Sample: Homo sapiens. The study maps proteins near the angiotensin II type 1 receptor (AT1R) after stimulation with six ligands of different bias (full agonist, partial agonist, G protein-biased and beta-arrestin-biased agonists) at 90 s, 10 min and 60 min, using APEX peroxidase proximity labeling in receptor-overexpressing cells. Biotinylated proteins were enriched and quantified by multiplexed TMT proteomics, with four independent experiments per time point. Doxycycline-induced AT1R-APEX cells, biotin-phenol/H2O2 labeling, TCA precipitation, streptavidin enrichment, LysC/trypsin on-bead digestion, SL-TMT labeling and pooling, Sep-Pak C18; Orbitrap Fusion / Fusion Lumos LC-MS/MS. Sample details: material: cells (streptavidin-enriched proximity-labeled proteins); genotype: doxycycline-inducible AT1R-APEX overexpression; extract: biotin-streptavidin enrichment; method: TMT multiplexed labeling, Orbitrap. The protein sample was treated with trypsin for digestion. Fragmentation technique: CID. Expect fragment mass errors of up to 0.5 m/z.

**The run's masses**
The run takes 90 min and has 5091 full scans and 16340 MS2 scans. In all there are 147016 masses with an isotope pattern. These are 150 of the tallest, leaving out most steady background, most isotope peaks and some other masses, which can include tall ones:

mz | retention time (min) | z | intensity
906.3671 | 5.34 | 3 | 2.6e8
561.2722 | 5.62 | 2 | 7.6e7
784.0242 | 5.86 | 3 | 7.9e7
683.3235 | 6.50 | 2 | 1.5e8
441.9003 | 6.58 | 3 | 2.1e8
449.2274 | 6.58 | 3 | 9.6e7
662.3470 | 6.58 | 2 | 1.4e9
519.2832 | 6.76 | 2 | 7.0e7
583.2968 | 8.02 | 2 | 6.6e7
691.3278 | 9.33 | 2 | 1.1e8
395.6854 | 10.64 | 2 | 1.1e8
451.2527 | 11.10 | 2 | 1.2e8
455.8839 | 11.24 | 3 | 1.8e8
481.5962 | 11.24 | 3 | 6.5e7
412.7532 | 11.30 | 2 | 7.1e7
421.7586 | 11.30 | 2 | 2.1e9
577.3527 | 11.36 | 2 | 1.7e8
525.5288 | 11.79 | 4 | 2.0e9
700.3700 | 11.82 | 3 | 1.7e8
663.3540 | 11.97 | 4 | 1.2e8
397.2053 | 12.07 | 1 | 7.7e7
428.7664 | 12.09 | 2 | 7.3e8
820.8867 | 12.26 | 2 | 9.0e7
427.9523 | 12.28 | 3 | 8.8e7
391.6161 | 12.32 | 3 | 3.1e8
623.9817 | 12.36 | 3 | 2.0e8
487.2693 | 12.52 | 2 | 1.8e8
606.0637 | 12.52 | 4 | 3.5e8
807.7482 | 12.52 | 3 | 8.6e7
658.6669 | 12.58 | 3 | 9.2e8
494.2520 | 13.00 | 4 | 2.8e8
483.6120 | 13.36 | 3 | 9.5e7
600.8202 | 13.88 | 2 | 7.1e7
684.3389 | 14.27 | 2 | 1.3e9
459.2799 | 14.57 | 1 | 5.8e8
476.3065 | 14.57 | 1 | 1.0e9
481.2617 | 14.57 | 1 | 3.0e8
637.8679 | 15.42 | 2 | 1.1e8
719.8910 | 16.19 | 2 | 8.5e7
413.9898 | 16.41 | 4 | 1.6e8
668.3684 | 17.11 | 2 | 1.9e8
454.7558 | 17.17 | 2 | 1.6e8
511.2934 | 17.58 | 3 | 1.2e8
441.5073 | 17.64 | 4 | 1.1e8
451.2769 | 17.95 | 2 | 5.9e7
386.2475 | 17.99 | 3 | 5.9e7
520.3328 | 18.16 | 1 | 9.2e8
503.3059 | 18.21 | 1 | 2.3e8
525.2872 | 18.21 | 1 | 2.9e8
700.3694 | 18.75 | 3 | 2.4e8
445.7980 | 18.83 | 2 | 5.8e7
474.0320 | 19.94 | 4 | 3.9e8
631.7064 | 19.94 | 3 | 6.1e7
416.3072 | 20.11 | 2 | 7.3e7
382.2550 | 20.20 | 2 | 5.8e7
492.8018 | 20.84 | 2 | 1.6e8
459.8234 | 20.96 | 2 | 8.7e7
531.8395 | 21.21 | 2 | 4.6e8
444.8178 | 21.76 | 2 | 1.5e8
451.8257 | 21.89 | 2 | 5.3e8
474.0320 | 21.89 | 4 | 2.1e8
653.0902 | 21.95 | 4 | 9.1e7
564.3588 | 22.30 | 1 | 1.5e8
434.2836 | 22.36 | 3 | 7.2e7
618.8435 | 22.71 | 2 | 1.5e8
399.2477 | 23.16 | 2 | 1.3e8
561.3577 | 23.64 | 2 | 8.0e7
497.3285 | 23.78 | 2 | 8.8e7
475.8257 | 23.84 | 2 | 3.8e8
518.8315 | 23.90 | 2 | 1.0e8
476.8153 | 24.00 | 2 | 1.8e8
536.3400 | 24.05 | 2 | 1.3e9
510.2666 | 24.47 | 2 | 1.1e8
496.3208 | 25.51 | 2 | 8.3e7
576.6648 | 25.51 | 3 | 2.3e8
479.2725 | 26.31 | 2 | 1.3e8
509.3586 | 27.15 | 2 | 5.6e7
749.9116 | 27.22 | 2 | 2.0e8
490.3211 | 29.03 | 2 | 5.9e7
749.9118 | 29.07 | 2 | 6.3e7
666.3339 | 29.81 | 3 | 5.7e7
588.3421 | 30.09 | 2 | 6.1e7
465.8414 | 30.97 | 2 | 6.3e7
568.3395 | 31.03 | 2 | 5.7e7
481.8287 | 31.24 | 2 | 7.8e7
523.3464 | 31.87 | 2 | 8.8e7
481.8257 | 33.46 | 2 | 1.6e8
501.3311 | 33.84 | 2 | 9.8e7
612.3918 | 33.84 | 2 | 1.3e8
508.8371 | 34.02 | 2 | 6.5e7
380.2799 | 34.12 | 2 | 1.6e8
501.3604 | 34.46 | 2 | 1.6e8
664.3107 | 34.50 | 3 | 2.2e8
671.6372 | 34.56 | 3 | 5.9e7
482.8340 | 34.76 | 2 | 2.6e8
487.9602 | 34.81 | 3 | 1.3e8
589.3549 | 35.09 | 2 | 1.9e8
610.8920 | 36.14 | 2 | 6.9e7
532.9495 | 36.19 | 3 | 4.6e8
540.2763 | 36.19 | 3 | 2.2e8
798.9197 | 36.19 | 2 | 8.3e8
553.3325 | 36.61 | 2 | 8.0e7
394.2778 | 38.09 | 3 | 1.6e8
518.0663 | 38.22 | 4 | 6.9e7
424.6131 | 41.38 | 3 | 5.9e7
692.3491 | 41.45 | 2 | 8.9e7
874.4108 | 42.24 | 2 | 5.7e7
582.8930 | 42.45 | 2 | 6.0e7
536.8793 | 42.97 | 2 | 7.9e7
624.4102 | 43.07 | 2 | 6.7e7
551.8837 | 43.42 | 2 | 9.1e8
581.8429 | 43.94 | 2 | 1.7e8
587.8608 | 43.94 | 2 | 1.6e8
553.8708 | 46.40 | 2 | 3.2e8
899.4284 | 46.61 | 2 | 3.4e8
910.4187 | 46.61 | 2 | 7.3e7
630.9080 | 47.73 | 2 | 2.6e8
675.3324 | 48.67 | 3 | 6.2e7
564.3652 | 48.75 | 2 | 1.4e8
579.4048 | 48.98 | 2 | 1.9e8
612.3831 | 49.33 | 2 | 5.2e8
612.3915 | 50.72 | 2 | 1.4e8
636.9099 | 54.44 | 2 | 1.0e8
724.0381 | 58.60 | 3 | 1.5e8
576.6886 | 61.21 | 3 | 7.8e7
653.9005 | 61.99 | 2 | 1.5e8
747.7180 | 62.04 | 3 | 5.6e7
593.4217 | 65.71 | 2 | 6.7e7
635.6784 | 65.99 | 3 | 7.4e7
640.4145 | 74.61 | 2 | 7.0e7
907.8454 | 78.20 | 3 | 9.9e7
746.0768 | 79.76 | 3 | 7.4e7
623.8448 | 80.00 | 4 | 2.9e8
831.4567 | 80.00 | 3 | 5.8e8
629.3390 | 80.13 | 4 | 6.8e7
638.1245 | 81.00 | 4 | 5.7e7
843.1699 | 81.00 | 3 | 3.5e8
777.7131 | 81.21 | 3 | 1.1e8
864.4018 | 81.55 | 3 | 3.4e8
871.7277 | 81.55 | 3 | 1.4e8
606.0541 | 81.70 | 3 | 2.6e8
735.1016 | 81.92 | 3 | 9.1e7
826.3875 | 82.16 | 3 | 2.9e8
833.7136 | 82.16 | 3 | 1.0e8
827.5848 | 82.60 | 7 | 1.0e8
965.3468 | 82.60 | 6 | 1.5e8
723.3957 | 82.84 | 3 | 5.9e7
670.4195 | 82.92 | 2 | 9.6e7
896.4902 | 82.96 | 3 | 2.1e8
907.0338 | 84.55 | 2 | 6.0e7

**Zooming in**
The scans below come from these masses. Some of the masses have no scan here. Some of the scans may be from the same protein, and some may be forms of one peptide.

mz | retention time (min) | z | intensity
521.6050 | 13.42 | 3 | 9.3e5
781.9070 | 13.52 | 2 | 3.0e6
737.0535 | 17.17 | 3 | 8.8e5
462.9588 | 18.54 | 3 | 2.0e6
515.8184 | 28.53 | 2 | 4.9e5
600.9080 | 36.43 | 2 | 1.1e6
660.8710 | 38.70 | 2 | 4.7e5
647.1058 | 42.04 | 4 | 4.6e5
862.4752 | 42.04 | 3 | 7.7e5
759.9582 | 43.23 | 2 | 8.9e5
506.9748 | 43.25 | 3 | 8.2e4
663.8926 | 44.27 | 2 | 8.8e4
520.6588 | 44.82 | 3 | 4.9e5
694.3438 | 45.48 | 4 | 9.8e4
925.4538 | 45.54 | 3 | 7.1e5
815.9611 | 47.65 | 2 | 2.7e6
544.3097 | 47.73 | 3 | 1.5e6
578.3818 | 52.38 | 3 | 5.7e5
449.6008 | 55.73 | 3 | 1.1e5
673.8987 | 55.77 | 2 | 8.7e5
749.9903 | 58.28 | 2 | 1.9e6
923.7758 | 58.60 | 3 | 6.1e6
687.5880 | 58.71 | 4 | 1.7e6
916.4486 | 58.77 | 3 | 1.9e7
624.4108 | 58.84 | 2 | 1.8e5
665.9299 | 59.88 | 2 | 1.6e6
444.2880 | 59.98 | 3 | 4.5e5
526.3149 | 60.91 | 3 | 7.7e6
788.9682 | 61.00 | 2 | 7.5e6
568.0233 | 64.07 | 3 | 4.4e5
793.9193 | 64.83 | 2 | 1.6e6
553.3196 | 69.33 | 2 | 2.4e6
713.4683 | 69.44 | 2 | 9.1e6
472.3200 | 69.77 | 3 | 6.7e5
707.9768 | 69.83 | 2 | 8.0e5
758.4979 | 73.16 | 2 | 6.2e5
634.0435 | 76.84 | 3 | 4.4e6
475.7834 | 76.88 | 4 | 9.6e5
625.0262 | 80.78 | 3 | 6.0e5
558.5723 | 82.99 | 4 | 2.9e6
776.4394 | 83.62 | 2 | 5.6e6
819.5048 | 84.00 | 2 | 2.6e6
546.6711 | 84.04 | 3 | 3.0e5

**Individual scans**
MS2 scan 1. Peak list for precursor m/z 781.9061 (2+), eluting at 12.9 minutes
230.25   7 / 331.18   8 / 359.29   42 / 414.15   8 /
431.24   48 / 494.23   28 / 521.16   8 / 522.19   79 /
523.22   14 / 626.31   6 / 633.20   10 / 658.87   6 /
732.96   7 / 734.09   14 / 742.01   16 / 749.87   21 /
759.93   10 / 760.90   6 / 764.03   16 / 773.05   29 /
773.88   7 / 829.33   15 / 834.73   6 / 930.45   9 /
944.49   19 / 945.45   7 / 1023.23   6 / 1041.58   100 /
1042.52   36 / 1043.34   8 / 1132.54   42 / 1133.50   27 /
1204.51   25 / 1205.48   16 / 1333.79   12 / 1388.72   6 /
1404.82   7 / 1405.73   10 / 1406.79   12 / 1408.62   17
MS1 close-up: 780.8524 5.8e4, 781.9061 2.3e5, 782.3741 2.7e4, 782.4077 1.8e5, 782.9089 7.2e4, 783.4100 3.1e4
Assignments: 431.24 = y3; 633.20 = y5; 734.09 = y6; 944.49 = y8; 1041.58 = y9; 521.16 = y9^2; 1204.51 = y10; 359.29 = b1; 522.19 = b2; 829.33 = b5; 930.45 = b6; 1132.54 = b8; 1388.72 = b10; 414.15 = y3-17; 331.18 = a1; 494.23 = a2; 773.05 = prec-18^2; 523.22 = b2 13C; 945.45 = y8 13C; 1042.52 = y9 13C; 1133.50 = b8 13C; 1205.48 = y10 13C
Sequence: [TMT6plex]-EYPPITSDQQR
How sure: 0.99
Protein: Occludin (OCLN, Q16625)

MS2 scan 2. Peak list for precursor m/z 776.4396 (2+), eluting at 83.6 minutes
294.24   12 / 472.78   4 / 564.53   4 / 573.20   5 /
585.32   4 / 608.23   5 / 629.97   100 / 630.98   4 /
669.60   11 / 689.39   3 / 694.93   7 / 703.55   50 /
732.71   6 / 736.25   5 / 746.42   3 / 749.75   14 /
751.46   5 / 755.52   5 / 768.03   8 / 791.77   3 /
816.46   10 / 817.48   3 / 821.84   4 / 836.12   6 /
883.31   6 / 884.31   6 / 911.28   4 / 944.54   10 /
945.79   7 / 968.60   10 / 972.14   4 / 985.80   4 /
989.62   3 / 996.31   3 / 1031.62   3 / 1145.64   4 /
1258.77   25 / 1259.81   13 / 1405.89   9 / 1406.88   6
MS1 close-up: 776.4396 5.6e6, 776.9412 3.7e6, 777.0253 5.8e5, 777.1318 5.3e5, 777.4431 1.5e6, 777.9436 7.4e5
Assignments: 294.24 = y2; 608.23 = y5; 736.25 = y6; 883.31 = y7; 996.31 = y8; 669.60 = b4; 816.46 = b5; 944.54 = b6; 1031.62 = b7; 1145.64 = b8; 1258.77 = b9; 1405.89 = b10; 817.48 = b5 13C; 1259.81 = b9 13C; 1406.88 = b10 13C
Sequence: [TMT6plex]-VINIFQSNLFQ
How sure: 0.99
Protein: Disks large homolog 1 (DLG1, Q12959)

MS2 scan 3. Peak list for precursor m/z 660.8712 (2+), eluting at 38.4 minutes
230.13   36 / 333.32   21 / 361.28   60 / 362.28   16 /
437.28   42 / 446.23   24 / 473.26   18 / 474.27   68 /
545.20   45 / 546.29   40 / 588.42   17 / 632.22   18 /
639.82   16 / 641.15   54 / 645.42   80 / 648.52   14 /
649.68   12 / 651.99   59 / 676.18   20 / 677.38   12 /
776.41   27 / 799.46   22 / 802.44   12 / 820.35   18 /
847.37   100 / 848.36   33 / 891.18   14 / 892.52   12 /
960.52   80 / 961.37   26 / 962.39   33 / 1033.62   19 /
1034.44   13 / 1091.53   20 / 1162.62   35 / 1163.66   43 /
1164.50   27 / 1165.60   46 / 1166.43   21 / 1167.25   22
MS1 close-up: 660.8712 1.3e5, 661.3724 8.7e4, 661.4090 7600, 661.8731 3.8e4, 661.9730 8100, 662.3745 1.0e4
Assignments: 588.42 = y6; 645.42 = y7; 776.41 = y8; 847.37 = y9; 960.52 = y10; 361.28 = b1; 474.27 = b2; 545.20 = b3; 676.18 = b4; 820.35 = b6; 962.39 = b8; 1033.62 = b9; 802.44 = b6-18; 333.32 = a1; 446.23 = a2; 648.52 = a4; 651.99 = prec-18^2; 362.28 = b1 13C; 848.36 = y9 13C; 961.37 = y10 13C; 1034.44 = b9 13C
Sequence: [TMT6plex]-MIAMGSAAALR
How sure: 0.99
Protein: Adenomatous polyposis coli protein (APC, P25054) (or a close relative)

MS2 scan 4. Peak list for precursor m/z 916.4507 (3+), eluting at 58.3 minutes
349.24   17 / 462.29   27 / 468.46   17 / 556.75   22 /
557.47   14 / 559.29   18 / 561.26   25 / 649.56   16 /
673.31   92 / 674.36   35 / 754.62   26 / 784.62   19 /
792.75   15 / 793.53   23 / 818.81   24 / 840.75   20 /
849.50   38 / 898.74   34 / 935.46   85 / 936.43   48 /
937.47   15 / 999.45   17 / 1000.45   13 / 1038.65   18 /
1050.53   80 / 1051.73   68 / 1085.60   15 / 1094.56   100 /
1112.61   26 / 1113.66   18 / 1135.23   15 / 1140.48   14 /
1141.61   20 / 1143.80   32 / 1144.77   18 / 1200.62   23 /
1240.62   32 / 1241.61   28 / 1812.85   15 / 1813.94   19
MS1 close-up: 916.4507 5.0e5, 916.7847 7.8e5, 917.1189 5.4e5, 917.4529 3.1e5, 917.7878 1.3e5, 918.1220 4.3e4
Assignments: 349.24 = y3; 462.29 = y4; 561.26 = y5; 935.46 = y8; 468.46 = y8^2; 1050.53 = y9; 754.62 = y14^2; 818.81 = y15^2; 559.29 = b3; 673.31 = b4; 999.45 = b7; 1112.61 = b8; 556.75 = b8^2; 1240.62 = b9; 649.56 = b10^2; 792.75 = b13^2; 849.50 = b14^2; 1812.85 = b15; 1143.80 = b19^2; 674.36 = b4 13C; 936.43 = y8 13C; 1000.45 = b7 13C; 1113.66 = b8 13C; 1241.61 = b9 13C; 1813.94 = b15 13C
Sequence: [TMT6plex]-TDLNPDNLQGGDDLDPNYVLSSR
How sure: 0.90
Protein: Creatine kinase B-type (CKB, P12277)

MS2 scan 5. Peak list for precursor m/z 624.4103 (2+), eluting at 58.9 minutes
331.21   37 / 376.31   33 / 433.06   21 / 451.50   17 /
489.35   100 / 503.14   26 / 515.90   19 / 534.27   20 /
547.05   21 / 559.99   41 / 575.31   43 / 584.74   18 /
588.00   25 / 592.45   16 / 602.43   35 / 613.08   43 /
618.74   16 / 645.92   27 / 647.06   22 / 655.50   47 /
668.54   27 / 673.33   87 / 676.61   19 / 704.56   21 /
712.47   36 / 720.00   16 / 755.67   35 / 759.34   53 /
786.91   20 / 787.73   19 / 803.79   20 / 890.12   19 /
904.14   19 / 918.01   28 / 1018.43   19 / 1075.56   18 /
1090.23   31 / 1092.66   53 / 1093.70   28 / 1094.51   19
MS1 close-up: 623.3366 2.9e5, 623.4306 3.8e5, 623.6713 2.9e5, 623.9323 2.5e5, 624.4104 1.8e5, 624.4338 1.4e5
Assignments: 376.31 = y1; 489.35 = y2; 602.43 = y3; 673.33 = y4; 331.21 = b1; 575.31 = b3; 759.34 = b5
Sequence: [TMT6plex]-TMIAILK[TMT6plex]
How sure: 0.99
Protein: Dedicator of cytokinesis protein 11 (DOCK11, Q5JSL3)

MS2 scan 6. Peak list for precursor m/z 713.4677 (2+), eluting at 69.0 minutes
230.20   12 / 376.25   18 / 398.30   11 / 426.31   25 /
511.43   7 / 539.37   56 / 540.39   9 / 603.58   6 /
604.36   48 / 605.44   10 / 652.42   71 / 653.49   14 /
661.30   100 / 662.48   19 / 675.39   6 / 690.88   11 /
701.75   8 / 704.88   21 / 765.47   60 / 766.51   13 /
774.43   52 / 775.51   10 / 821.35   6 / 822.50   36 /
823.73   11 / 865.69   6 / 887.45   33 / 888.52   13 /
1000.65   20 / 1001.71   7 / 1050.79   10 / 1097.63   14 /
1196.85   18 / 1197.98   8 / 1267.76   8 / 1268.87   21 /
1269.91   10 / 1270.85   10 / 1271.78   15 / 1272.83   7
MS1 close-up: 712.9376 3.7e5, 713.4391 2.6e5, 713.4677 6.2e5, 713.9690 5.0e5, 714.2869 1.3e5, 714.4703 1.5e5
Assignments: 376.25 = y1; 604.36 = y3; 661.30 = y4; 774.43 = y5; 887.45 = y6; 1000.65 = y7; 426.31 = b2; 539.37 = b3; 652.42 = b4; 765.47 = b5; 822.50 = b6; 398.30 = a2; 511.43 = a3; 540.39 = b3 13C; 605.44 = y3 13C; 653.49 = b4 13C; 662.48 = y4 13C; 766.51 = b5 13C; 775.51 = y5 13C; 888.52 = y6 13C; 1001.71 = y7 13C
Sequence: [TMT6plex]-PVIILGPMK[TMT6plex]
How sure: 0.99
Protein: Disks large homolog 1 (DLG1, Q12959) (or a close relative)

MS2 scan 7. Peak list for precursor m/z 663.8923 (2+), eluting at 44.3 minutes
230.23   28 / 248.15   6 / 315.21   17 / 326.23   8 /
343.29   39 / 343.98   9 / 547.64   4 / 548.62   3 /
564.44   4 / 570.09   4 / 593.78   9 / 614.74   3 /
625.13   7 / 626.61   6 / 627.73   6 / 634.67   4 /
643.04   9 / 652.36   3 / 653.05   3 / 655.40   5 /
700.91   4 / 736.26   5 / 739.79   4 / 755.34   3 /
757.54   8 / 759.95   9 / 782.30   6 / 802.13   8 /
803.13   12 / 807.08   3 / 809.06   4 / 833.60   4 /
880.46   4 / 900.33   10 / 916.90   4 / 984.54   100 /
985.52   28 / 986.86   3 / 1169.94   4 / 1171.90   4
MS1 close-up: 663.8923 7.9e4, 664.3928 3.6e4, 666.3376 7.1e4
Assignments: 984.54 = y10; 626.61 = b4; 757.54 = b5; 326.23 = y3-17; 315.21 = a1; 343.29 = y3 or b1; 985.52 = y10 13C
Sequence: [TMT6plex]-LPSVMAGVPAR
How sure: 0.90
Protein: WD repeat-containing protein 62 (WDR62, O43379)

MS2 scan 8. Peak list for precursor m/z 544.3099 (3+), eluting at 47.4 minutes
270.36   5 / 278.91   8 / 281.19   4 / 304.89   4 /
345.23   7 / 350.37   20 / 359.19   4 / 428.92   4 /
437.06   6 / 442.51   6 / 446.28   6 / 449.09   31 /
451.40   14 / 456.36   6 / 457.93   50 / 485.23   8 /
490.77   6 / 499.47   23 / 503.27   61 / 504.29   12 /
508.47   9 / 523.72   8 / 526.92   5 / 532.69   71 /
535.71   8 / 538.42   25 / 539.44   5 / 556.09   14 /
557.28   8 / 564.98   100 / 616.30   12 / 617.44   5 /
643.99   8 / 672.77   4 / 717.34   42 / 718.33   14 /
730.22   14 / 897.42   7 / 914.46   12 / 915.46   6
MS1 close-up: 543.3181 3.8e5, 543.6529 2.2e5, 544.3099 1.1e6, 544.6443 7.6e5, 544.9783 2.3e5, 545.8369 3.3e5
Assignments: 345.23 = y3; 446.28 = y4; 503.27 = y5; 616.30 = y6; 730.22 = y7; 914.46 = y9; 457.93 = y9^2; 456.36 = b2; 717.34 = b4; 451.40 = b6^2; 508.47 = b7^2; 564.98 = b8^2; 643.99 = b10^2; 485.23 = y5-18; 897.42 = y9-17; 499.47 = b7-18^2; 538.42 = prec-18^3; 504.29 = y5 13C; 617.44 = y6 13C; 718.33 = b4 13C; 915.46 = y9 13C
Sequence: [TMT6plex]-ILTC[Carbamidomethyl]PSNLGTGLR
How sure: 0.99
Protein: Creatine kinase B-type (CKB, P12277) (or a close relative)

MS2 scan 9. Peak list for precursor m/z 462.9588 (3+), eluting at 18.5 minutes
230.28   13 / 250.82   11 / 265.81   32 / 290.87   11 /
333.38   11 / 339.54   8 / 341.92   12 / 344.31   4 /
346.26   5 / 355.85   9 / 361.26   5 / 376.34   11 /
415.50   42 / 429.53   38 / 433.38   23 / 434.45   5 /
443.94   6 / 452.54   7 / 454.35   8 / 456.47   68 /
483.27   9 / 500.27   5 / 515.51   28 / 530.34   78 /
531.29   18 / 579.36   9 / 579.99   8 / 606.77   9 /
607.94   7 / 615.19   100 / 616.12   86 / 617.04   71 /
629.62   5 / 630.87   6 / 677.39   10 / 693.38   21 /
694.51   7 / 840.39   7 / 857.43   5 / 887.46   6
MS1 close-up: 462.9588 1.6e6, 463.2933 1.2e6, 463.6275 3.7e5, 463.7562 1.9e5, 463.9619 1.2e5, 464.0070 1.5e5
Assignments: 376.34 = y1; 433.38 = y2; 530.34 = y3; 265.81 = y3^2; 677.39 = y4; 339.54 = y4^2; 887.46 = y6; 344.31 = b1; 500.27 = b2; 250.82 = b2^2; 355.85 = b4^2; 857.43 = b5; 429.53 = b5^2; 483.27 = b2-17; 579.36 = b3-18; 434.45 = y2 13C; 531.29 = y3 13C
Sequence: [TMT6plex]-NRPIFPGK[TMT6plex]
How sure: 0.99
Protein: Mitogen-activated protein kinase 1 (MAPK1, P28482) (or a close relative)

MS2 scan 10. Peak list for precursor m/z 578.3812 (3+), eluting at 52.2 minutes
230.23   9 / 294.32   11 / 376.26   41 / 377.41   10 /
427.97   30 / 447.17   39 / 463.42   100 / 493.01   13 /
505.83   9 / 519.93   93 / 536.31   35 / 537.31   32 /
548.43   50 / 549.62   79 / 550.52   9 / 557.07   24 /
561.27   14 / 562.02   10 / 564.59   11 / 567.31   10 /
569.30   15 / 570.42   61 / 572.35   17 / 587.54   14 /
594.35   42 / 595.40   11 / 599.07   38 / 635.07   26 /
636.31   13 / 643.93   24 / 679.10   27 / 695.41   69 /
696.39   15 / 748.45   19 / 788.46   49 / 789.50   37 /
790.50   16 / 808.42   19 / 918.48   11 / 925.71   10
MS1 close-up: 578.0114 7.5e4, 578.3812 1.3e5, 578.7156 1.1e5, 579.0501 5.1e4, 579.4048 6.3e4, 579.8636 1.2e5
Assignments: 376.26 = y1; 447.17 = y2; 594.35 = y3; 695.41 = y4; 808.42 = y5; 587.54 = b1; 294.32 = b1^2; 427.97 = b4^2; 925.71 = b5; 463.42 = b5^2; 519.93 = b6^2; 570.42 = b7^2; 643.93 = b8^2; 635.07 = b8-18^2; 572.35 = prec-18^3; 377.41 = y1 13C; 595.40 = y3 13C; 696.39 = y4 13C
Sequence: [TMT6plex]-K[TMT6plex]PGLAITFAK[TMT6plex]
How sure: 0.99
Protein: Tyrosine-protein phosphatase non-receptor type 3 (PTPN3, P26045)

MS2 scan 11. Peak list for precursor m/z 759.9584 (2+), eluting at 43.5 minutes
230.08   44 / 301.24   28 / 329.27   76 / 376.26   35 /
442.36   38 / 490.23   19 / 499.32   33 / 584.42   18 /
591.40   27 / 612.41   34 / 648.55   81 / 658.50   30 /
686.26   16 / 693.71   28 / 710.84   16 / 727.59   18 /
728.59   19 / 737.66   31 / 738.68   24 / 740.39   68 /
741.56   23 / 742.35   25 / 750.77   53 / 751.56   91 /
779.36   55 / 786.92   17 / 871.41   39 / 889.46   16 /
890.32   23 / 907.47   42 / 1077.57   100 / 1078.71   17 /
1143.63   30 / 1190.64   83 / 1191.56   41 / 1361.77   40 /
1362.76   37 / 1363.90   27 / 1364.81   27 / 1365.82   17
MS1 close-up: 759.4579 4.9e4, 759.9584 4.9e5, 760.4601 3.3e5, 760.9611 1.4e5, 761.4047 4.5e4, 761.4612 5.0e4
Assignments: 376.26 = y1; 490.23 = y2; 591.40 = y3; 648.55 = y4; 779.36 = y5; 907.47 = y6; 1077.57 = y8; 1190.64 = y9; 329.27 = b1; 442.36 = b2; 499.32 = b3; 612.41 = b4; 740.39 = b5; 871.41 = b6; 1143.63 = b9; 889.46 = y6-18; 301.24 = a1; 584.42 = a4; 750.77 = prec-18^2; 741.56 = b5 13C; 1078.71 = y8 13C; 1191.56 = y9 13C
Sequence: [TMT6plex]-VIGLQMGTNK[TMT6plex]
How sure: 0.99
Protein: Calponin-3 (CNN3, Q15417) (or a close relative)

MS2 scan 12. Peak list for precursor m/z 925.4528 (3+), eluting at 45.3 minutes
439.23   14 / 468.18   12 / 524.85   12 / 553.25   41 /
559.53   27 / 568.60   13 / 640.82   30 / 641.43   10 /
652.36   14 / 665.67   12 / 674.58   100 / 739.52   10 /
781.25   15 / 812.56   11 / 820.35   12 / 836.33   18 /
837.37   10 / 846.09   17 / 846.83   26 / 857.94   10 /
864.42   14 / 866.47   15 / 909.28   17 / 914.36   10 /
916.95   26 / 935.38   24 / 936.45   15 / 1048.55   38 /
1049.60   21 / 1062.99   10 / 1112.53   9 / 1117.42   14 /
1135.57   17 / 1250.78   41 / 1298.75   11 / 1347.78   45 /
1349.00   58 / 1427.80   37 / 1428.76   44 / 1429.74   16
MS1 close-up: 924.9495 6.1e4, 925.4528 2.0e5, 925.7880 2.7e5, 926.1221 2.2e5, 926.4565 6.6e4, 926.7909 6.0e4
Assignments: 439.23 = y3; 553.25 = y4; 652.36 = y5; 781.25 = y6; 909.28 = y7; 1347.78 = y11; 674.58 = y11^2; 820.35 = y13^2; 836.33 = b5; 935.38 = b6; 1048.55 = b7; 1135.57 = b8; 1298.75 = b9; 1427.80 = b10; 812.56 = b12^2; 1117.42 = b8-18; 837.37 = b5 13C; 936.45 = b6 13C; 1049.60 = b7 13C
Sequence: [TMT6plex]-GQEEYVLSYEPVNQQEVNYTR
How sure: 0.99
Protein: Disks large homolog 1 (DLG1, Q12959)

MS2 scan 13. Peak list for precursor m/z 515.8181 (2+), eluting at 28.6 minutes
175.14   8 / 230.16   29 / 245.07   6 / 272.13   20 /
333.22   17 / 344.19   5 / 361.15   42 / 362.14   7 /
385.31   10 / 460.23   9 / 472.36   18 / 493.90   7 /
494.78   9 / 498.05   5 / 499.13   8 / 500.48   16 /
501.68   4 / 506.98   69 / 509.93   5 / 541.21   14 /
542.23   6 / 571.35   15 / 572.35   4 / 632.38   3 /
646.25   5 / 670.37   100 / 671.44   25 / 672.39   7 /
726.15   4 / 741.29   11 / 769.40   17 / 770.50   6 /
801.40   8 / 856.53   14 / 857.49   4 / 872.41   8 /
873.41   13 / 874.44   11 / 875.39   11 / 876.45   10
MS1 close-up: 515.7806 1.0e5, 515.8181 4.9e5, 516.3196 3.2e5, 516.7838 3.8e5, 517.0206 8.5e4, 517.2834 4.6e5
Assignments: 175.14 = y1; 460.23 = y4; 670.37 = y6; 571.35 = b3; 769.40 = b5; 856.53 = b6; 245.07 = y2-17; 344.19 = y3-17; 333.22 = a1; 361.15 = y3 or b1; 506.98 = prec-18^2; 572.35 = b3 13C; 671.44 = y6 13C; 770.50 = b5 13C; 857.49 = b6 13C
Sequence: [TMT6plex]-MPLVVSR
How sure: 0.85
Runners-up: [TMT6plex]-PPFVVSR [0.05]
More than one sequence is compatible with the scan.
Protein: Tyrosine-protein phosphatase non-receptor type 3 (PTPN3, P26045)

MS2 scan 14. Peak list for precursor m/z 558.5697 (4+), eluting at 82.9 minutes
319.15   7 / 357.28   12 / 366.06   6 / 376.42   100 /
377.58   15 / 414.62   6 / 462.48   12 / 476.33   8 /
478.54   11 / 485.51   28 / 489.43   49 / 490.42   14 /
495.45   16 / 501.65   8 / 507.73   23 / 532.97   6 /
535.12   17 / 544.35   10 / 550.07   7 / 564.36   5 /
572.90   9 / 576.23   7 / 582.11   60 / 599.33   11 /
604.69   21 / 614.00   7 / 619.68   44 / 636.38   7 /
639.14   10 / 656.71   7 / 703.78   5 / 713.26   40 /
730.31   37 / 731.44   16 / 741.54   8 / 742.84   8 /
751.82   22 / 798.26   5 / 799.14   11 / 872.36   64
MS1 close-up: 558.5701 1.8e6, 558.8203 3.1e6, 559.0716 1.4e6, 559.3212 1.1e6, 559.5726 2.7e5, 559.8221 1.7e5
Assignments: 376.42 = y1; 489.43 = y2; 636.38 = y3; 582.11 = y8^2; 639.14 = y9^2; 751.82 = y11^2; 544.35 = b3; 730.31 = b4; 478.54 = b6^2; 535.12 = b7^2; 599.33 = b8^2; 656.71 = b9^2; 713.26 = b10^2; 741.54 = b11^2; 872.36 = b13^2; 377.58 = y1 13C; 490.42 = y2 13C; 731.44 = b4 13C
Sequence: [TMT6plex]-SLNWPQLENIGNFIK[TMT6plex]
How sure: 0.99
Protein: Calponin-3 (CNN3, Q15417)

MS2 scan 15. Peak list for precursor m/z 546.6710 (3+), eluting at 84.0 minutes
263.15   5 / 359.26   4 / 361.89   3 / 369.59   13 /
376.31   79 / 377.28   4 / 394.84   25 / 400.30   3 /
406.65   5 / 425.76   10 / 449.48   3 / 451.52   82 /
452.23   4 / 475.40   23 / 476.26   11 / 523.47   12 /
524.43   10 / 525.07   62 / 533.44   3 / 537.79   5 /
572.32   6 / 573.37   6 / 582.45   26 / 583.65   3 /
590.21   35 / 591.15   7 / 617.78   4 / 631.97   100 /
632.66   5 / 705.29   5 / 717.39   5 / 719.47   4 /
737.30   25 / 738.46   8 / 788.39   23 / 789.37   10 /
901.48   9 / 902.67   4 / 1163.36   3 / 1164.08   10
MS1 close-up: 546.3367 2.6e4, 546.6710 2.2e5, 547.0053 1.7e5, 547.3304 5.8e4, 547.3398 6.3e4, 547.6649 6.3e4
Assignments: 376.31 = y1; 475.40 = y2; 590.21 = y3; 737.30 = y4; 369.59 = y4^2; 425.76 = y5^2; 717.39 = b4; 788.39 = b5; 394.84 = b5^2; 901.48 = b6; 451.52 = b6^2; 525.07 = b7^2; 582.45 = b8^2; 631.97 = b9^2; 572.32 = y3-18; 719.47 = y4-18; 452.23 = y6-18^2; 591.15 = y3 13C; 738.46 = y4 13C; 789.37 = b5 13C; 902.67 = b6 13C
Sequence: [TMT6plex]-FINLALFDVK[TMT6plex]
How sure: 0.99
Protein: Dedicator of cytokinesis protein 11 (DOCK11, Q5JSL3)

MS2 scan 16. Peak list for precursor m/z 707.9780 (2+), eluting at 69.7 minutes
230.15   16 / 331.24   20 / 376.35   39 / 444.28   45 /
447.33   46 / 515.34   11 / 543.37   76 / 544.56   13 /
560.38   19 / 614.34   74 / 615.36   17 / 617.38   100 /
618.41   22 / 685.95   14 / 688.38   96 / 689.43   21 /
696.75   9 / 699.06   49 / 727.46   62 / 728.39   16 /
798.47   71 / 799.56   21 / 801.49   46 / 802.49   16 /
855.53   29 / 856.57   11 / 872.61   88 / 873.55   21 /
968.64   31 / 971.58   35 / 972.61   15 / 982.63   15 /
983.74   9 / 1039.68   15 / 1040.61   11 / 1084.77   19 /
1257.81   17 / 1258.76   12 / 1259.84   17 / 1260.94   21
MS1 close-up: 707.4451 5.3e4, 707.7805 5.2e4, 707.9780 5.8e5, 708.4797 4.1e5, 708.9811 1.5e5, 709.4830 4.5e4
Assignments: 376.35 = y1; 447.33 = y2; 560.38 = y3; 617.38 = y4; 688.38 = y5; 801.49 = y6; 872.61 = y7; 971.58 = y8; 1084.77 = y9; 331.24 = b1; 444.28 = b2; 543.37 = b3; 614.34 = b4; 727.46 = b5; 798.47 = b6; 855.53 = b7; 968.64 = b8; 1039.68 = b9; 515.34 = a3; 699.06 = prec-18^2; 544.56 = b3 13C; 615.36 = b4 13C; 618.41 = y4 13C; 689.43 = y5 13C; 728.39 = b5 13C; 799.56 = b6 13C; 802.49 = y6 13C; 856.57 = b7 13C; 873.55 = y7 13C; 972.61 = y8 13C; 1040.61 = b9 13C
Sequence: [TMT6plex]-TLVALAGLAK[TMT6plex]
How sure: 0.90
Protein: Calponin-3 (CNN3, Q15417)

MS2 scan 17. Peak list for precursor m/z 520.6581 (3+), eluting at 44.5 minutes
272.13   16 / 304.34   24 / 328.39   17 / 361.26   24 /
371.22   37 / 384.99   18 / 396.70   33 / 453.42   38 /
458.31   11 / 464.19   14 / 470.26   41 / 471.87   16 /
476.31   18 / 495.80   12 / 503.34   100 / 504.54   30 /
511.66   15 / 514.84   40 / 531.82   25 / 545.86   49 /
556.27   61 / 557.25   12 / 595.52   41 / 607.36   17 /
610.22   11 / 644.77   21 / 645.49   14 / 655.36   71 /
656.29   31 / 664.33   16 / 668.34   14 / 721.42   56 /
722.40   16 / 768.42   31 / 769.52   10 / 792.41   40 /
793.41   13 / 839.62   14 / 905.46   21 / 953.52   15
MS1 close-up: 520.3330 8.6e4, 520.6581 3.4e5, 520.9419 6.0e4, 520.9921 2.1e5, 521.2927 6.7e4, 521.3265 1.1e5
Assignments: 272.13 = y2; 371.22 = y3; 470.26 = y4; 607.36 = y5; 304.34 = y5^2; 664.33 = y6; 721.42 = y7; 361.26 = y7^2; 792.41 = y8; 396.70 = y8^2; 905.46 = y9; 453.42 = y9^2; 556.27 = b3; 655.36 = b4; 768.42 = b5; 839.62 = b6; 953.52 = b8; 545.86 = b9^2; 595.52 = b10^2; 644.77 = b11^2; 514.84 = prec-18^3; 557.25 = b3 13C; 656.29 = b4 13C; 722.40 = y7 13C; 769.52 = b5 13C; 793.41 = y8 13C
Sequence: [TMT6plex]-INVVLAGGHVVPR
How sure: 0.99
Protein: PAS domain-containing serine/threonine-protein kinase (PASK, Q96RG2)

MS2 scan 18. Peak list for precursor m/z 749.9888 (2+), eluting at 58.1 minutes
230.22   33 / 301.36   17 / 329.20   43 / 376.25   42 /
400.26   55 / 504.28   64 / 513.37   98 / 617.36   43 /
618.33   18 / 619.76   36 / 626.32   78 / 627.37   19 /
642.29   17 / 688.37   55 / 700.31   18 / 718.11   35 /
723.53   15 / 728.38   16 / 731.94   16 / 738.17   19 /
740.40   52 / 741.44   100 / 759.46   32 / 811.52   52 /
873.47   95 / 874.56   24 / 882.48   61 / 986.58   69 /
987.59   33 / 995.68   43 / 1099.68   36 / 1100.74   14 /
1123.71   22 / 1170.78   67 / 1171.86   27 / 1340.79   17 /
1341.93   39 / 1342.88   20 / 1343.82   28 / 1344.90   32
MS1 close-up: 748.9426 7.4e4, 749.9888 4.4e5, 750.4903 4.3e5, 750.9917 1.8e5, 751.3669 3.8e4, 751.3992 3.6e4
Assignments: 376.25 = y1; 504.28 = y2; 617.36 = y3; 688.37 = y4; 759.46 = y5; 873.47 = y6; 986.58 = y7; 1099.68 = y8; 1170.78 = y9; 329.20 = b1; 400.26 = b2; 513.37 = b3; 626.32 = b4; 740.40 = b5; 811.52 = b6; 882.48 = b7; 995.68 = b8; 1123.71 = b9; 723.53 = b5-17; 301.36 = a1; 618.33 = y3 13C; 627.37 = b4 13C; 874.56 = y6 13C; 987.59 = y7 13C; 1100.74 = y8 13C; 1171.86 = y9 13C
Sequence: [TMT6plex]-VALINAAIQK[TMT6plex]
How sure: 0.99
Protein: Ras GTPase-activating-like protein IQGAP1 (IQGAP1, P46940)

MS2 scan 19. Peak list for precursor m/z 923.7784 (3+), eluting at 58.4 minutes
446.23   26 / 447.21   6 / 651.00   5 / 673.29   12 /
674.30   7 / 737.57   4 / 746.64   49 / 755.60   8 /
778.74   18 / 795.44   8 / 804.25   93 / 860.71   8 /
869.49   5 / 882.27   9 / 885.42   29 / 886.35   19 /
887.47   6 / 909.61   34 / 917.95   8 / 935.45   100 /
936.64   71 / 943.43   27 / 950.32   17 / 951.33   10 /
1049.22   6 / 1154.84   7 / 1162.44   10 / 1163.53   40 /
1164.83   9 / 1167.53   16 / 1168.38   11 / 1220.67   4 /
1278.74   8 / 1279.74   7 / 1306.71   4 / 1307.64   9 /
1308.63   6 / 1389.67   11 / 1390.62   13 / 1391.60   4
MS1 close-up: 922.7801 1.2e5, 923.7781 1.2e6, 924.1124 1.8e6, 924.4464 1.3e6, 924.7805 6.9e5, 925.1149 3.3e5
Assignments: -
Sequence: none found

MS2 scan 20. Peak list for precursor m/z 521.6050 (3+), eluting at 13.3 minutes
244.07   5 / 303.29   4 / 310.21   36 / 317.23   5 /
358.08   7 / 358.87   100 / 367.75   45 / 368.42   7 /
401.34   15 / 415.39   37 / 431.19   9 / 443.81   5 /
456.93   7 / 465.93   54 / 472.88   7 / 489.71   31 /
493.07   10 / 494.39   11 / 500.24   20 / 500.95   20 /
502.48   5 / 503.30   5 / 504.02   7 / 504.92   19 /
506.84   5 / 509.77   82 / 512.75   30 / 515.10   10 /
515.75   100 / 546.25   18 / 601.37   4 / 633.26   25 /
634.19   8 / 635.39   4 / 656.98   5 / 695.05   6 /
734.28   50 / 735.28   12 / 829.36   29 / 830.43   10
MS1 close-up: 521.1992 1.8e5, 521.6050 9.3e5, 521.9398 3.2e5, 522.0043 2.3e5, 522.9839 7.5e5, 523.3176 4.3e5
Same neutral mass as scan 1, at another charge and at about the same time. Recurring here: scan 1's y3, y5 and y6.
Assignments: 431.19 = y3; 546.25 = y4; 633.26 = y5; 317.23 = y5^2; 734.28 = y6; 367.75 = y6^2; 472.88 = y8^2; 310.21 = b3^2; 415.39 = b5^2; 465.93 = b6^2; 509.77 = b7^2; 695.05 = b10^2; 500.24 = b7-18^2; 358.87 = b4^2 or y6-18^2; 512.75 = y9-17^2 or y9-18^2; 829.36 = b5 or y7-18; 515.75 = prec-18^3; 634.19 = y5 13C; 735.28 = y6 13C
Sequence: [TMT6plex]-EYPPITSDQQR
How sure: 0.99
Protein: Occludin (OCLN, Q16625)

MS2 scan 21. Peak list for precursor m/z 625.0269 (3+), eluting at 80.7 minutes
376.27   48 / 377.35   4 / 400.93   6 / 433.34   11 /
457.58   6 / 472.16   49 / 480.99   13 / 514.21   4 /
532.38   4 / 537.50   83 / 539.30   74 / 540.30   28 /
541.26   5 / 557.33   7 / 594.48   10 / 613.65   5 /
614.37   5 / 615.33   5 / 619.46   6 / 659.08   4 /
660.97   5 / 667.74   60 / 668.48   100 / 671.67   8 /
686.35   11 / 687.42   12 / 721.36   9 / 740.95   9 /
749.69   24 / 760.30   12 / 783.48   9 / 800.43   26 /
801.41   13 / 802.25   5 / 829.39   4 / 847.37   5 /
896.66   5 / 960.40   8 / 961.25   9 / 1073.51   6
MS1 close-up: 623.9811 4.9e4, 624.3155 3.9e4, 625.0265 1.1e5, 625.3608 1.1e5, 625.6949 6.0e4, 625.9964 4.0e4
Assignments: 376.27 = y1; 539.30 = y2; 686.35 = y3; 800.43 = y4; 400.93 = y4^2; 557.33 = y7^2; 760.30 = b5; 847.37 = b6; 960.40 = b7; 480.99 = b7^2; 1073.51 = b8; 537.50 = b8^2; 594.48 = b9^2; 667.74 = b10^2; 749.69 = b11^2; 783.48 = y4-17; 829.39 = b6-18; 532.38 = a3; 377.35 = y1 13C; 540.30 = y2 13C; 801.41 = y4 13C
Sequence: [TMT6plex]-IGC[Carbamidomethyl]TVSLLNFYK[TMT6plex]
How sure: 0.99
Protein: Dedicator of cytokinesis protein 4 (DOCK4, Q8N1I0)

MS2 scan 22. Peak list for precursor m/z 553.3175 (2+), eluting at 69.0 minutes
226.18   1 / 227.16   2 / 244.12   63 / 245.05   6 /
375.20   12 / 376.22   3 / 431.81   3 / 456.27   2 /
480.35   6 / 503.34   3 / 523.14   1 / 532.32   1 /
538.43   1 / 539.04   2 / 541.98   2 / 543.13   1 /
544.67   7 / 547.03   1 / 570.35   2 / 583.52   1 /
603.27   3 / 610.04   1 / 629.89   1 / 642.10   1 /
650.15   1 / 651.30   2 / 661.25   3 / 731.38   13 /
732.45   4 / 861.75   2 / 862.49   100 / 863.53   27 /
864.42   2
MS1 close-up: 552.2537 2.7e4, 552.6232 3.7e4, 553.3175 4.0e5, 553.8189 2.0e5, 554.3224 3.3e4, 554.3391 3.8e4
Assignments: 244.12 = y2; 375.20 = y3; 503.34 = y4; 456.27 = b2; 603.27 = b3; 731.38 = b4; 862.49 = b5; 227.16 = y2-17; 376.22 = y3 13C; 732.45 = b4 13C; 863.53 = b5 13C
Sequence: [TMT6plex]-LIFQMPQ
How sure: 0.98
Protein: Ras GTPase-activating-like protein IQGAP1 (IQGAP1, P46940) (or a close relative)

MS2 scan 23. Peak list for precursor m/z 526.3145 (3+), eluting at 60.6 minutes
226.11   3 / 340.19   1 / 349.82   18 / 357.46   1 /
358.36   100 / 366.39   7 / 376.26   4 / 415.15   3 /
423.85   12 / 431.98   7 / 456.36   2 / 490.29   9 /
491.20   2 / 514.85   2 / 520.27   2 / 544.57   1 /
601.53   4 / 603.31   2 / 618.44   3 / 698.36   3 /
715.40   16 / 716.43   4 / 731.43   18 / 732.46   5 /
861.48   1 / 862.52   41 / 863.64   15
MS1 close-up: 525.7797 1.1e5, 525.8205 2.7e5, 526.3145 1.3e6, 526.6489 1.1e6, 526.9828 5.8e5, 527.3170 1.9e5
Compared with scan 22, this peptide measures about 471.30 Da heavier. The peaks in common include that scan's b2, b3, b4 and b5. Moved by the same mass: that scan's y2 to 715.40 (y4 here).
Assignments: 376.26 = y1; 490.29 = y2; 618.44 = y3; 715.40 = y4; 358.36 = y4^2; 423.85 = y5^2; 456.36 = b2; 603.31 = b3; 731.43 = b4; 366.39 = b4^2; 862.52 = b5; 431.98 = b5^2; 698.36 = y4-17; 349.82 = y4-17^2; 491.20 = y2 13C; 716.43 = y4 13C; 732.46 = b4 13C; 863.64 = b5 13C
Sequence: [TMT6plex]-LIFQMPQNK[TMT6plex]
How sure: 0.99
Protein: Ras GTPase-activating-like protein IQGAP1 (IQGAP1, P46940) (or a close relative)

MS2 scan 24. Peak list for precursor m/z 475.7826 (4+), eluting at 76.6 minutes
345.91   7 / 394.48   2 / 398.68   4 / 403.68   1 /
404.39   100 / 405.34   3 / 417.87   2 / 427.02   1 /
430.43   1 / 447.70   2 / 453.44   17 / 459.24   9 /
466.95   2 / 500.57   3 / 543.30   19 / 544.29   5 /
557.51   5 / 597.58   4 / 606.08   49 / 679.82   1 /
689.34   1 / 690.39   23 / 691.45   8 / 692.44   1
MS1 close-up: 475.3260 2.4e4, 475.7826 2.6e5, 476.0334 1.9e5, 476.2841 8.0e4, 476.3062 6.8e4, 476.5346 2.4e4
Assignments: 500.57 = y6^2; 557.51 = y7^2; 606.08 = y8^2; 404.39 = y8^3; 453.44 = y9^3; 543.30 = b3; 690.39 = b4; 544.29 = b3 13C; 691.45 = b4 13C
Sequence: [TMT6plex]-SLIFPNFEPLHK[TMT6plex]
How sure: 0.98
Protein: FERM, ARHGEF and pleckstrin domain-containing protein 1 (FARP1, Q9Y4F1)

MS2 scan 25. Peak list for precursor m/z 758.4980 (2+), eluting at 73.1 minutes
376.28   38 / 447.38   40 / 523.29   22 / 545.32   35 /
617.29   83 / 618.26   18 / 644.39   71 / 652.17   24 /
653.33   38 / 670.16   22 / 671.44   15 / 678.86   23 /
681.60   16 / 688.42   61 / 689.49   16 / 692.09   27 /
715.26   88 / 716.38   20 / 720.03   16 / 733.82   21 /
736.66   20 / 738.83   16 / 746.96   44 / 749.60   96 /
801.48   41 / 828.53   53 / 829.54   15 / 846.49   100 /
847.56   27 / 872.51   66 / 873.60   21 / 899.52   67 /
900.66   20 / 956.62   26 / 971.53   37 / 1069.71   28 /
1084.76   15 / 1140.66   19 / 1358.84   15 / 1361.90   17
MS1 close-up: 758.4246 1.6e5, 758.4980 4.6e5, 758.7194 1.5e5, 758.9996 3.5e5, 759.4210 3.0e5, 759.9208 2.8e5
Relative to scan 16, the neutral mass is about 101.04 Da heavier. The peaks in common include scan 16's y1, y2, y4, y5, y6, y7, y8 and y9. Shifted by that mass: scan 16's b2 to 545.32 (b3 here), b3 to 644.39 (b4 here), b5 to 828.53 (b6 here), b6 to 899.52 (b7 here), b7 to 956.62 (b8 here).
Assignments: 376.28 = y1; 447.38 = y2; 617.29 = y4; 688.42 = y5; 801.48 = y6; 872.51 = y7; 971.53 = y8; 1084.76 = y9; 545.32 = b3; 644.39 = b4; 828.53 = b6; 899.52 = b7; 956.62 = b8; 1069.71 = b9; 1140.66 = b10; 671.44 = y5-17; 749.60 = prec-18^2; 618.26 = y4 13C; 689.49 = y5 13C; 829.54 = b6 13C; 873.60 = y7 13C; 900.66 = b7 13C
Sequence: [TMT6plex]-TTLVALAGLAK[TMT6plex]
How sure: 0.99
Protein: Calponin-3 (CNN3, Q15417)

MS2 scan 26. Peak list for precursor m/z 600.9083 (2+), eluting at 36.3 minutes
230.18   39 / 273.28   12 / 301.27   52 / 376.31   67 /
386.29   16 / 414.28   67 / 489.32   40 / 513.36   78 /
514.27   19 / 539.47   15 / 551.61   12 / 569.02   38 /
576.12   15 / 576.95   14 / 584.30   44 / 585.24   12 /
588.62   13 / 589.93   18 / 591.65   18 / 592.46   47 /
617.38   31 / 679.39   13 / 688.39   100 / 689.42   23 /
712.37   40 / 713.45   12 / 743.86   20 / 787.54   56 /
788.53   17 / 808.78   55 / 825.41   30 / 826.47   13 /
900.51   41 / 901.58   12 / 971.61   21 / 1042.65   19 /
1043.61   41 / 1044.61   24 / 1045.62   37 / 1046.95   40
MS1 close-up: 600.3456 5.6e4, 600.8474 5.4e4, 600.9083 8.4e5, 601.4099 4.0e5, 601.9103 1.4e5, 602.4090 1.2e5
Assignments: 376.31 = y1; 489.32 = y2; 617.38 = y3; 688.39 = y4; 787.54 = y5; 900.51 = y6; 301.27 = b1; 414.28 = b2; 513.36 = b3; 584.30 = b4; 712.37 = b5; 825.41 = b6; 273.28 = a1; 386.29 = a2; 514.27 = b3 13C; 585.24 = b4 13C; 689.42 = y4 13C; 713.45 = b5 13C; 788.53 = y5 13C; 826.47 = b6 13C; 901.58 = y6 13C
Sequence: [TMT6plex]-ALVAQLK[TMT6plex]
How sure: 0.99
Protein: Adenomatous polyposis coli protein (APC, P25054)

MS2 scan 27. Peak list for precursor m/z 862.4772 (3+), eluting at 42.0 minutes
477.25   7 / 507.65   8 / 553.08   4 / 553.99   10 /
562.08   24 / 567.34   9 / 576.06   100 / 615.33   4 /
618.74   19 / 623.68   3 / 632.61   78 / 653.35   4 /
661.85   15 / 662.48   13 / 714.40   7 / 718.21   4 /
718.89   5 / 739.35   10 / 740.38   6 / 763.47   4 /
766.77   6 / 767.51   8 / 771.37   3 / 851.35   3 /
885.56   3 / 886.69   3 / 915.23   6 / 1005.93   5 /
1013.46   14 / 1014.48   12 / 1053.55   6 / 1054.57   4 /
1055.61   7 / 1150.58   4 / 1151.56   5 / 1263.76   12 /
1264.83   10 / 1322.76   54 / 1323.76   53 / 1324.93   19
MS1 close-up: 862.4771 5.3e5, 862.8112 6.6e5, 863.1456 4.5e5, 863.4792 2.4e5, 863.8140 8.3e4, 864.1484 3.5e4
Assignments: 477.25 = y2; 739.35 = y4; 1053.55 = y7; 1322.76 = y10; 661.85 = y10^2; 718.21 = y11^2; 615.33 = b5; 714.40 = b6; 771.37 = b7; 885.56 = b8; 1013.46 = b9; 576.06 = b10^2; 1263.76 = b11; 632.61 = b11^2; 766.77 = b14^2; 1151.56 = y8-17; 740.38 = y4 13C; 1054.57 = y7 13C; 1264.83 = b11 13C; 1323.76 = y10 13C
Sequence: [TMT6plex]-SIAGGVGNQHIPGDNSIYVTK[TMT6plex]
How sure: 0.99
Protein: Disks large homolog 1 (DLG1, Q12959) (or a close relative)

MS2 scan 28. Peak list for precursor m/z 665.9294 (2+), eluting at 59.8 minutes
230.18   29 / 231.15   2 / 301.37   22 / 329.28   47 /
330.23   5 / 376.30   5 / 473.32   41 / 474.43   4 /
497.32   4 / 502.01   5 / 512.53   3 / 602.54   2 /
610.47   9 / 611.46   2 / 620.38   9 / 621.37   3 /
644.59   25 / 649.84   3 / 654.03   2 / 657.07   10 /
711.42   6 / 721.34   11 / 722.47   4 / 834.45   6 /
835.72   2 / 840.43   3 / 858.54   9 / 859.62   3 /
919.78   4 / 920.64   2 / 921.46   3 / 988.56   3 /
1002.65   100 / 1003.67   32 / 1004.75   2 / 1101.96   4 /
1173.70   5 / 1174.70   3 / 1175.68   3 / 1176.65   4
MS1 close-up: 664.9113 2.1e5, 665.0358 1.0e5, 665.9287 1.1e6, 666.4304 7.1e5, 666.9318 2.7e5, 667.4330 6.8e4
Assignments: 376.30 = y1; 473.32 = y2; 620.38 = y3; 721.34 = y4; 834.45 = y5; 1002.65 = y7; 502.01 = y7^2; 329.28 = b1; 497.32 = b3; 610.47 = b4; 711.42 = b5; 858.54 = b6; 840.43 = b6-18; 301.37 = a1; 657.07 = prec-18^2; 474.43 = y2 13C; 611.46 = b4 13C; 621.37 = y3 13C; 722.47 = y4 13C; 859.62 = b6 13C; 1003.67 = y7 13C
Sequence: [TMT6plex]-VPALTFPK[TMT6plex]
How sure: 0.99
Protein: Glutamate receptor-interacting protein 1 (GRIP1, Q9Y3R0)

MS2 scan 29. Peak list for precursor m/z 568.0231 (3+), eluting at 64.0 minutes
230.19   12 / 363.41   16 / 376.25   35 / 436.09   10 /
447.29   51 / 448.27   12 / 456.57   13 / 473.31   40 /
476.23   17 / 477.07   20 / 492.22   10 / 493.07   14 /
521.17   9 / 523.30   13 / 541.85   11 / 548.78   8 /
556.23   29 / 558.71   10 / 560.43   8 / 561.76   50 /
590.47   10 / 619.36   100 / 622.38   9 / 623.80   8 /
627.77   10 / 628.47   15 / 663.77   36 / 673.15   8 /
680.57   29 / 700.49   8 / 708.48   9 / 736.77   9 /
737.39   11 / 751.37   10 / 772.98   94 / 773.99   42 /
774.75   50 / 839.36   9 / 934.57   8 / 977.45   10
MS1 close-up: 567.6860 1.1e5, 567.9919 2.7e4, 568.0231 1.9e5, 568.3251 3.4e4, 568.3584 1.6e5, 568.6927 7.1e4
Assignments: 376.25 = y1; 473.31 = y2; 751.37 = y4; 977.45 = y6; 623.80 = y8^2; 680.57 = y9^2; 363.41 = b4^2; 476.23 = b6^2; 541.85 = b7^2; 663.77 = b9^2; 708.48 = b4-17; 934.57 = b6-17
Sequence: [TMT6plex]-ILIRPEMFPK[TMT6plex]
How sure: 0.99
Protein: Dedicator of cytokinesis protein 4 (DOCK4, Q8N1I0)

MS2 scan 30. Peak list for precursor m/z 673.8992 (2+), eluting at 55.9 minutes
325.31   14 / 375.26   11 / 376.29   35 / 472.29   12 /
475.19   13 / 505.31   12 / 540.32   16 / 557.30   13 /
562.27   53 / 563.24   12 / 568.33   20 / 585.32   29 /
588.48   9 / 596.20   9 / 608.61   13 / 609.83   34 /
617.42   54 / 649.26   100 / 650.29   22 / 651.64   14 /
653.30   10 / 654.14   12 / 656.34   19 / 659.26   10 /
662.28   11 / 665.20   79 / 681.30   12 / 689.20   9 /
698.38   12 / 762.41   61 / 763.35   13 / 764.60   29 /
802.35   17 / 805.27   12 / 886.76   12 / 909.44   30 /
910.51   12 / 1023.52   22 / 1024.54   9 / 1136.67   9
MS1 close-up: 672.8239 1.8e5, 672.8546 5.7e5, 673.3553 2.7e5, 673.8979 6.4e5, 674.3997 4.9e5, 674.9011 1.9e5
Assignments: 376.29 = y1; 505.31 = y2; 562.27 = y3; 649.26 = y4; 762.41 = y5; 909.44 = y6; 1023.52 = y7; 1136.67 = y8; 617.42 = y9^2; 585.32 = b5; 698.38 = b6; 568.33 = b5-17; 681.30 = b6-17; 557.30 = a5; 665.20 = prec-18^2; 563.24 = y3 13C; 650.29 = y4 13C; 763.35 = y5 13C; 910.51 = y6 13C; 1024.54 = y7 13C
Sequence: LPLNFLSGEK[TMT6plex]
How sure: 0.99
Protein: N-alpha-acetyltransferase 15, NatA auxiliary subunit (NAA15, Q9BXJ9)

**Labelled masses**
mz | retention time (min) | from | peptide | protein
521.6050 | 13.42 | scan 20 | [TMT6plex]-EYPPITSDQQR | OCLN
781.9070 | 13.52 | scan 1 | [TMT6plex]-EYPPITSDQQR | OCLN
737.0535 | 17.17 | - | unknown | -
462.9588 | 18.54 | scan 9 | [TMT6plex]-NRPIFPGK[TMT6plex] | MAPK1 (or a close relative)
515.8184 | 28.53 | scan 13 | [TMT6plex]-MPLVVSR | PTPN3
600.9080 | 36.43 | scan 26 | [TMT6plex]-ALVAQLK[TMT6plex] | APC
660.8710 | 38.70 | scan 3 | [TMT6plex]-MIAMGSAAALR | APC (or a close relative)
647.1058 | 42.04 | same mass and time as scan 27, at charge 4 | [TMT6plex]-SIAGGVGNQHIPGDNSIYVTK[TMT6plex] | DLG1 (or a close relative)
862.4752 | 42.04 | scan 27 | [TMT6plex]-SIAGGVGNQHIPGDNSIYVTK[TMT6plex] | DLG1 (or a close relative)
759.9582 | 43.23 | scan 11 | [TMT6plex]-VIGLQMGTNK[TMT6plex] | CNN3 (or a close relative)
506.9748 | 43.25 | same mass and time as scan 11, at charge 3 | [TMT6plex]-VIGLQMGTNK[TMT6plex] | CNN3 (or a close relative)
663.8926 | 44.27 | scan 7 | [TMT6plex]-LPSVMAGVPAR | WDR62
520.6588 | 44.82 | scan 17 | [TMT6plex]-INVVLAGGHVVPR | PASK
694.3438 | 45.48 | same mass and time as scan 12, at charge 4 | [TMT6plex]-GQEEYVLSYEPVNQQEVNYTR | DLG1
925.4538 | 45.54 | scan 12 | [TMT6plex]-GQEEYVLSYEPVNQQEVNYTR | DLG1
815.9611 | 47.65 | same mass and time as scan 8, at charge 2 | [TMT6plex]-ILTC[Carbamidomethyl]PSNLGTGLR | CKB (or a close relative)
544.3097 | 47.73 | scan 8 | [TMT6plex]-ILTC[Carbamidomethyl]PSNLGTGLR | CKB (or a close relative)
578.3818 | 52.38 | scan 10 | [TMT6plex]-K[TMT6plex]PGLAITFAK[TMT6plex] | PTPN3
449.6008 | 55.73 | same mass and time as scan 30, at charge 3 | LPLNFLSGEK[TMT6plex] | NAA15
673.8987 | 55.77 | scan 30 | LPLNFLSGEK[TMT6plex] | NAA15
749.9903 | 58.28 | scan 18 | [TMT6plex]-VALINAAIQK[TMT6plex] | IQGAP1
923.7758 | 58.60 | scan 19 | unknown | -
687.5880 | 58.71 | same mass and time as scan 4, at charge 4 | [TMT6plex]-TDLNPDNLQGGDDLDPNYVLSSR | CKB
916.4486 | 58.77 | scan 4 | [TMT6plex]-TDLNPDNLQGGDDLDPNYVLSSR | CKB
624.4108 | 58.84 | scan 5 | [TMT6plex]-TMIAILK[TMT6plex] | DOCK11
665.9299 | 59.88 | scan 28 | [TMT6plex]-VPALTFPK[TMT6plex] | GRIP1
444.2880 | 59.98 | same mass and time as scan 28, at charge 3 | [TMT6plex]-VPALTFPK[TMT6plex] | GRIP1
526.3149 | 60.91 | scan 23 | [TMT6plex]-LIFQMPQNK[TMT6plex] | IQGAP1 (or a close relative)
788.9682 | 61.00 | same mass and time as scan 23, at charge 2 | [TMT6plex]-LIFQMPQNK[TMT6plex] | IQGAP1 (or a close relative)
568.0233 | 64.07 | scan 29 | [TMT6plex]-ILIRPEMFPK[TMT6plex] | DOCK4
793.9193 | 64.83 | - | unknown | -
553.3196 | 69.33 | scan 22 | [TMT6plex]-LIFQMPQ | IQGAP1 (or a close relative)
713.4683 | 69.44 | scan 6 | [TMT6plex]-PVIILGPMK[TMT6plex] | DLG1 (or a close relative)
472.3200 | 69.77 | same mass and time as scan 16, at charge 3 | [TMT6plex]-TLVALAGLAK[TMT6plex] | CNN3
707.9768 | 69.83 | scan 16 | [TMT6plex]-TLVALAGLAK[TMT6plex] | CNN3
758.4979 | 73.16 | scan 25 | [TMT6plex]-TTLVALAGLAK[TMT6plex] | CNN3
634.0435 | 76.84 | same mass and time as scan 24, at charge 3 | [TMT6plex]-SLIFPNFEPLHK[TMT6plex] | FARP1
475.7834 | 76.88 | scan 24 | [TMT6plex]-SLIFPNFEPLHK[TMT6plex] | FARP1
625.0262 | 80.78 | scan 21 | [TMT6plex]-IGC[Carbamidomethyl]TVSLLNFYK[TMT6plex] | DOCK4
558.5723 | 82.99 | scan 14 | [TMT6plex]-SLNWPQLENIGNFIK[TMT6plex] | CNN3
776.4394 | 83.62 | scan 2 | [TMT6plex]-VINIFQSNLFQ | DLG1
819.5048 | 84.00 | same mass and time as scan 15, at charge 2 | [TMT6plex]-FINLALFDVK[TMT6plex] | DOCK11
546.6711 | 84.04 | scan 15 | [TMT6plex]-FINLALFDVK[TMT6plex] | DOCK11

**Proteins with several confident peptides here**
- Scans 2, 6, 12 and 27: 4 peptides of Disks large homolog 1 (DLG1, Q12959). These scans cover residues 37-47, 332-352 and 695-724 of its 904 residues. 2 of the peptides could also come from a close relative.
- Scans 3 and 26: 2 peptides of Adenomatous polyposis coli protein (APC, P25054). These scans cover residues 528-534 and 717-727 of its 2843 residues. 1 of the peptides could also come from a close relative.
- Scans 4 and 8: 2 peptides of Creatine kinase B-type (CKB, P12277). These scans cover residues 108-130 and 280-292 of its 381 residues. 1 of the peptides could also come from a close relative.
- Scans 5 and 15: 2 peptides of Dedicator of cytokinesis protein 11 (DOCK11, Q5JSL3). These scans cover residues 397-406 and 940-946 of its 2073 residues.
- Scans 10 and 13: 2 peptides of Tyrosine-protein phosphatase non-receptor type 3 (PTPN3, P26045). These scans cover residues 533-539 and 657-666 of its 913 residues.
- Scans 11, 14, 16 and 25: 4 peptides of Calponin-3 (CNN3, Q15417). These scans cover residues 77-91, 120-130 and 163-172 of its 329 residues. 1 of the peptides could also come from a close relative.
- Scans 18, 22 and 23: 3 peptides of Ras GTPase-activating-like protein IQGAP1 (IQGAP1, P46940). These scans cover residues 392-401 and 989-997 of its 1657 residues. 2 of the peptides could also come from a close relative.
- Scans 21 and 29: 2 peptides of Dedicator of cytokinesis protein 4 (DOCK4, Q8N1I0). These scans cover residues 957-966 and 1179-1190 of its 1966 residues.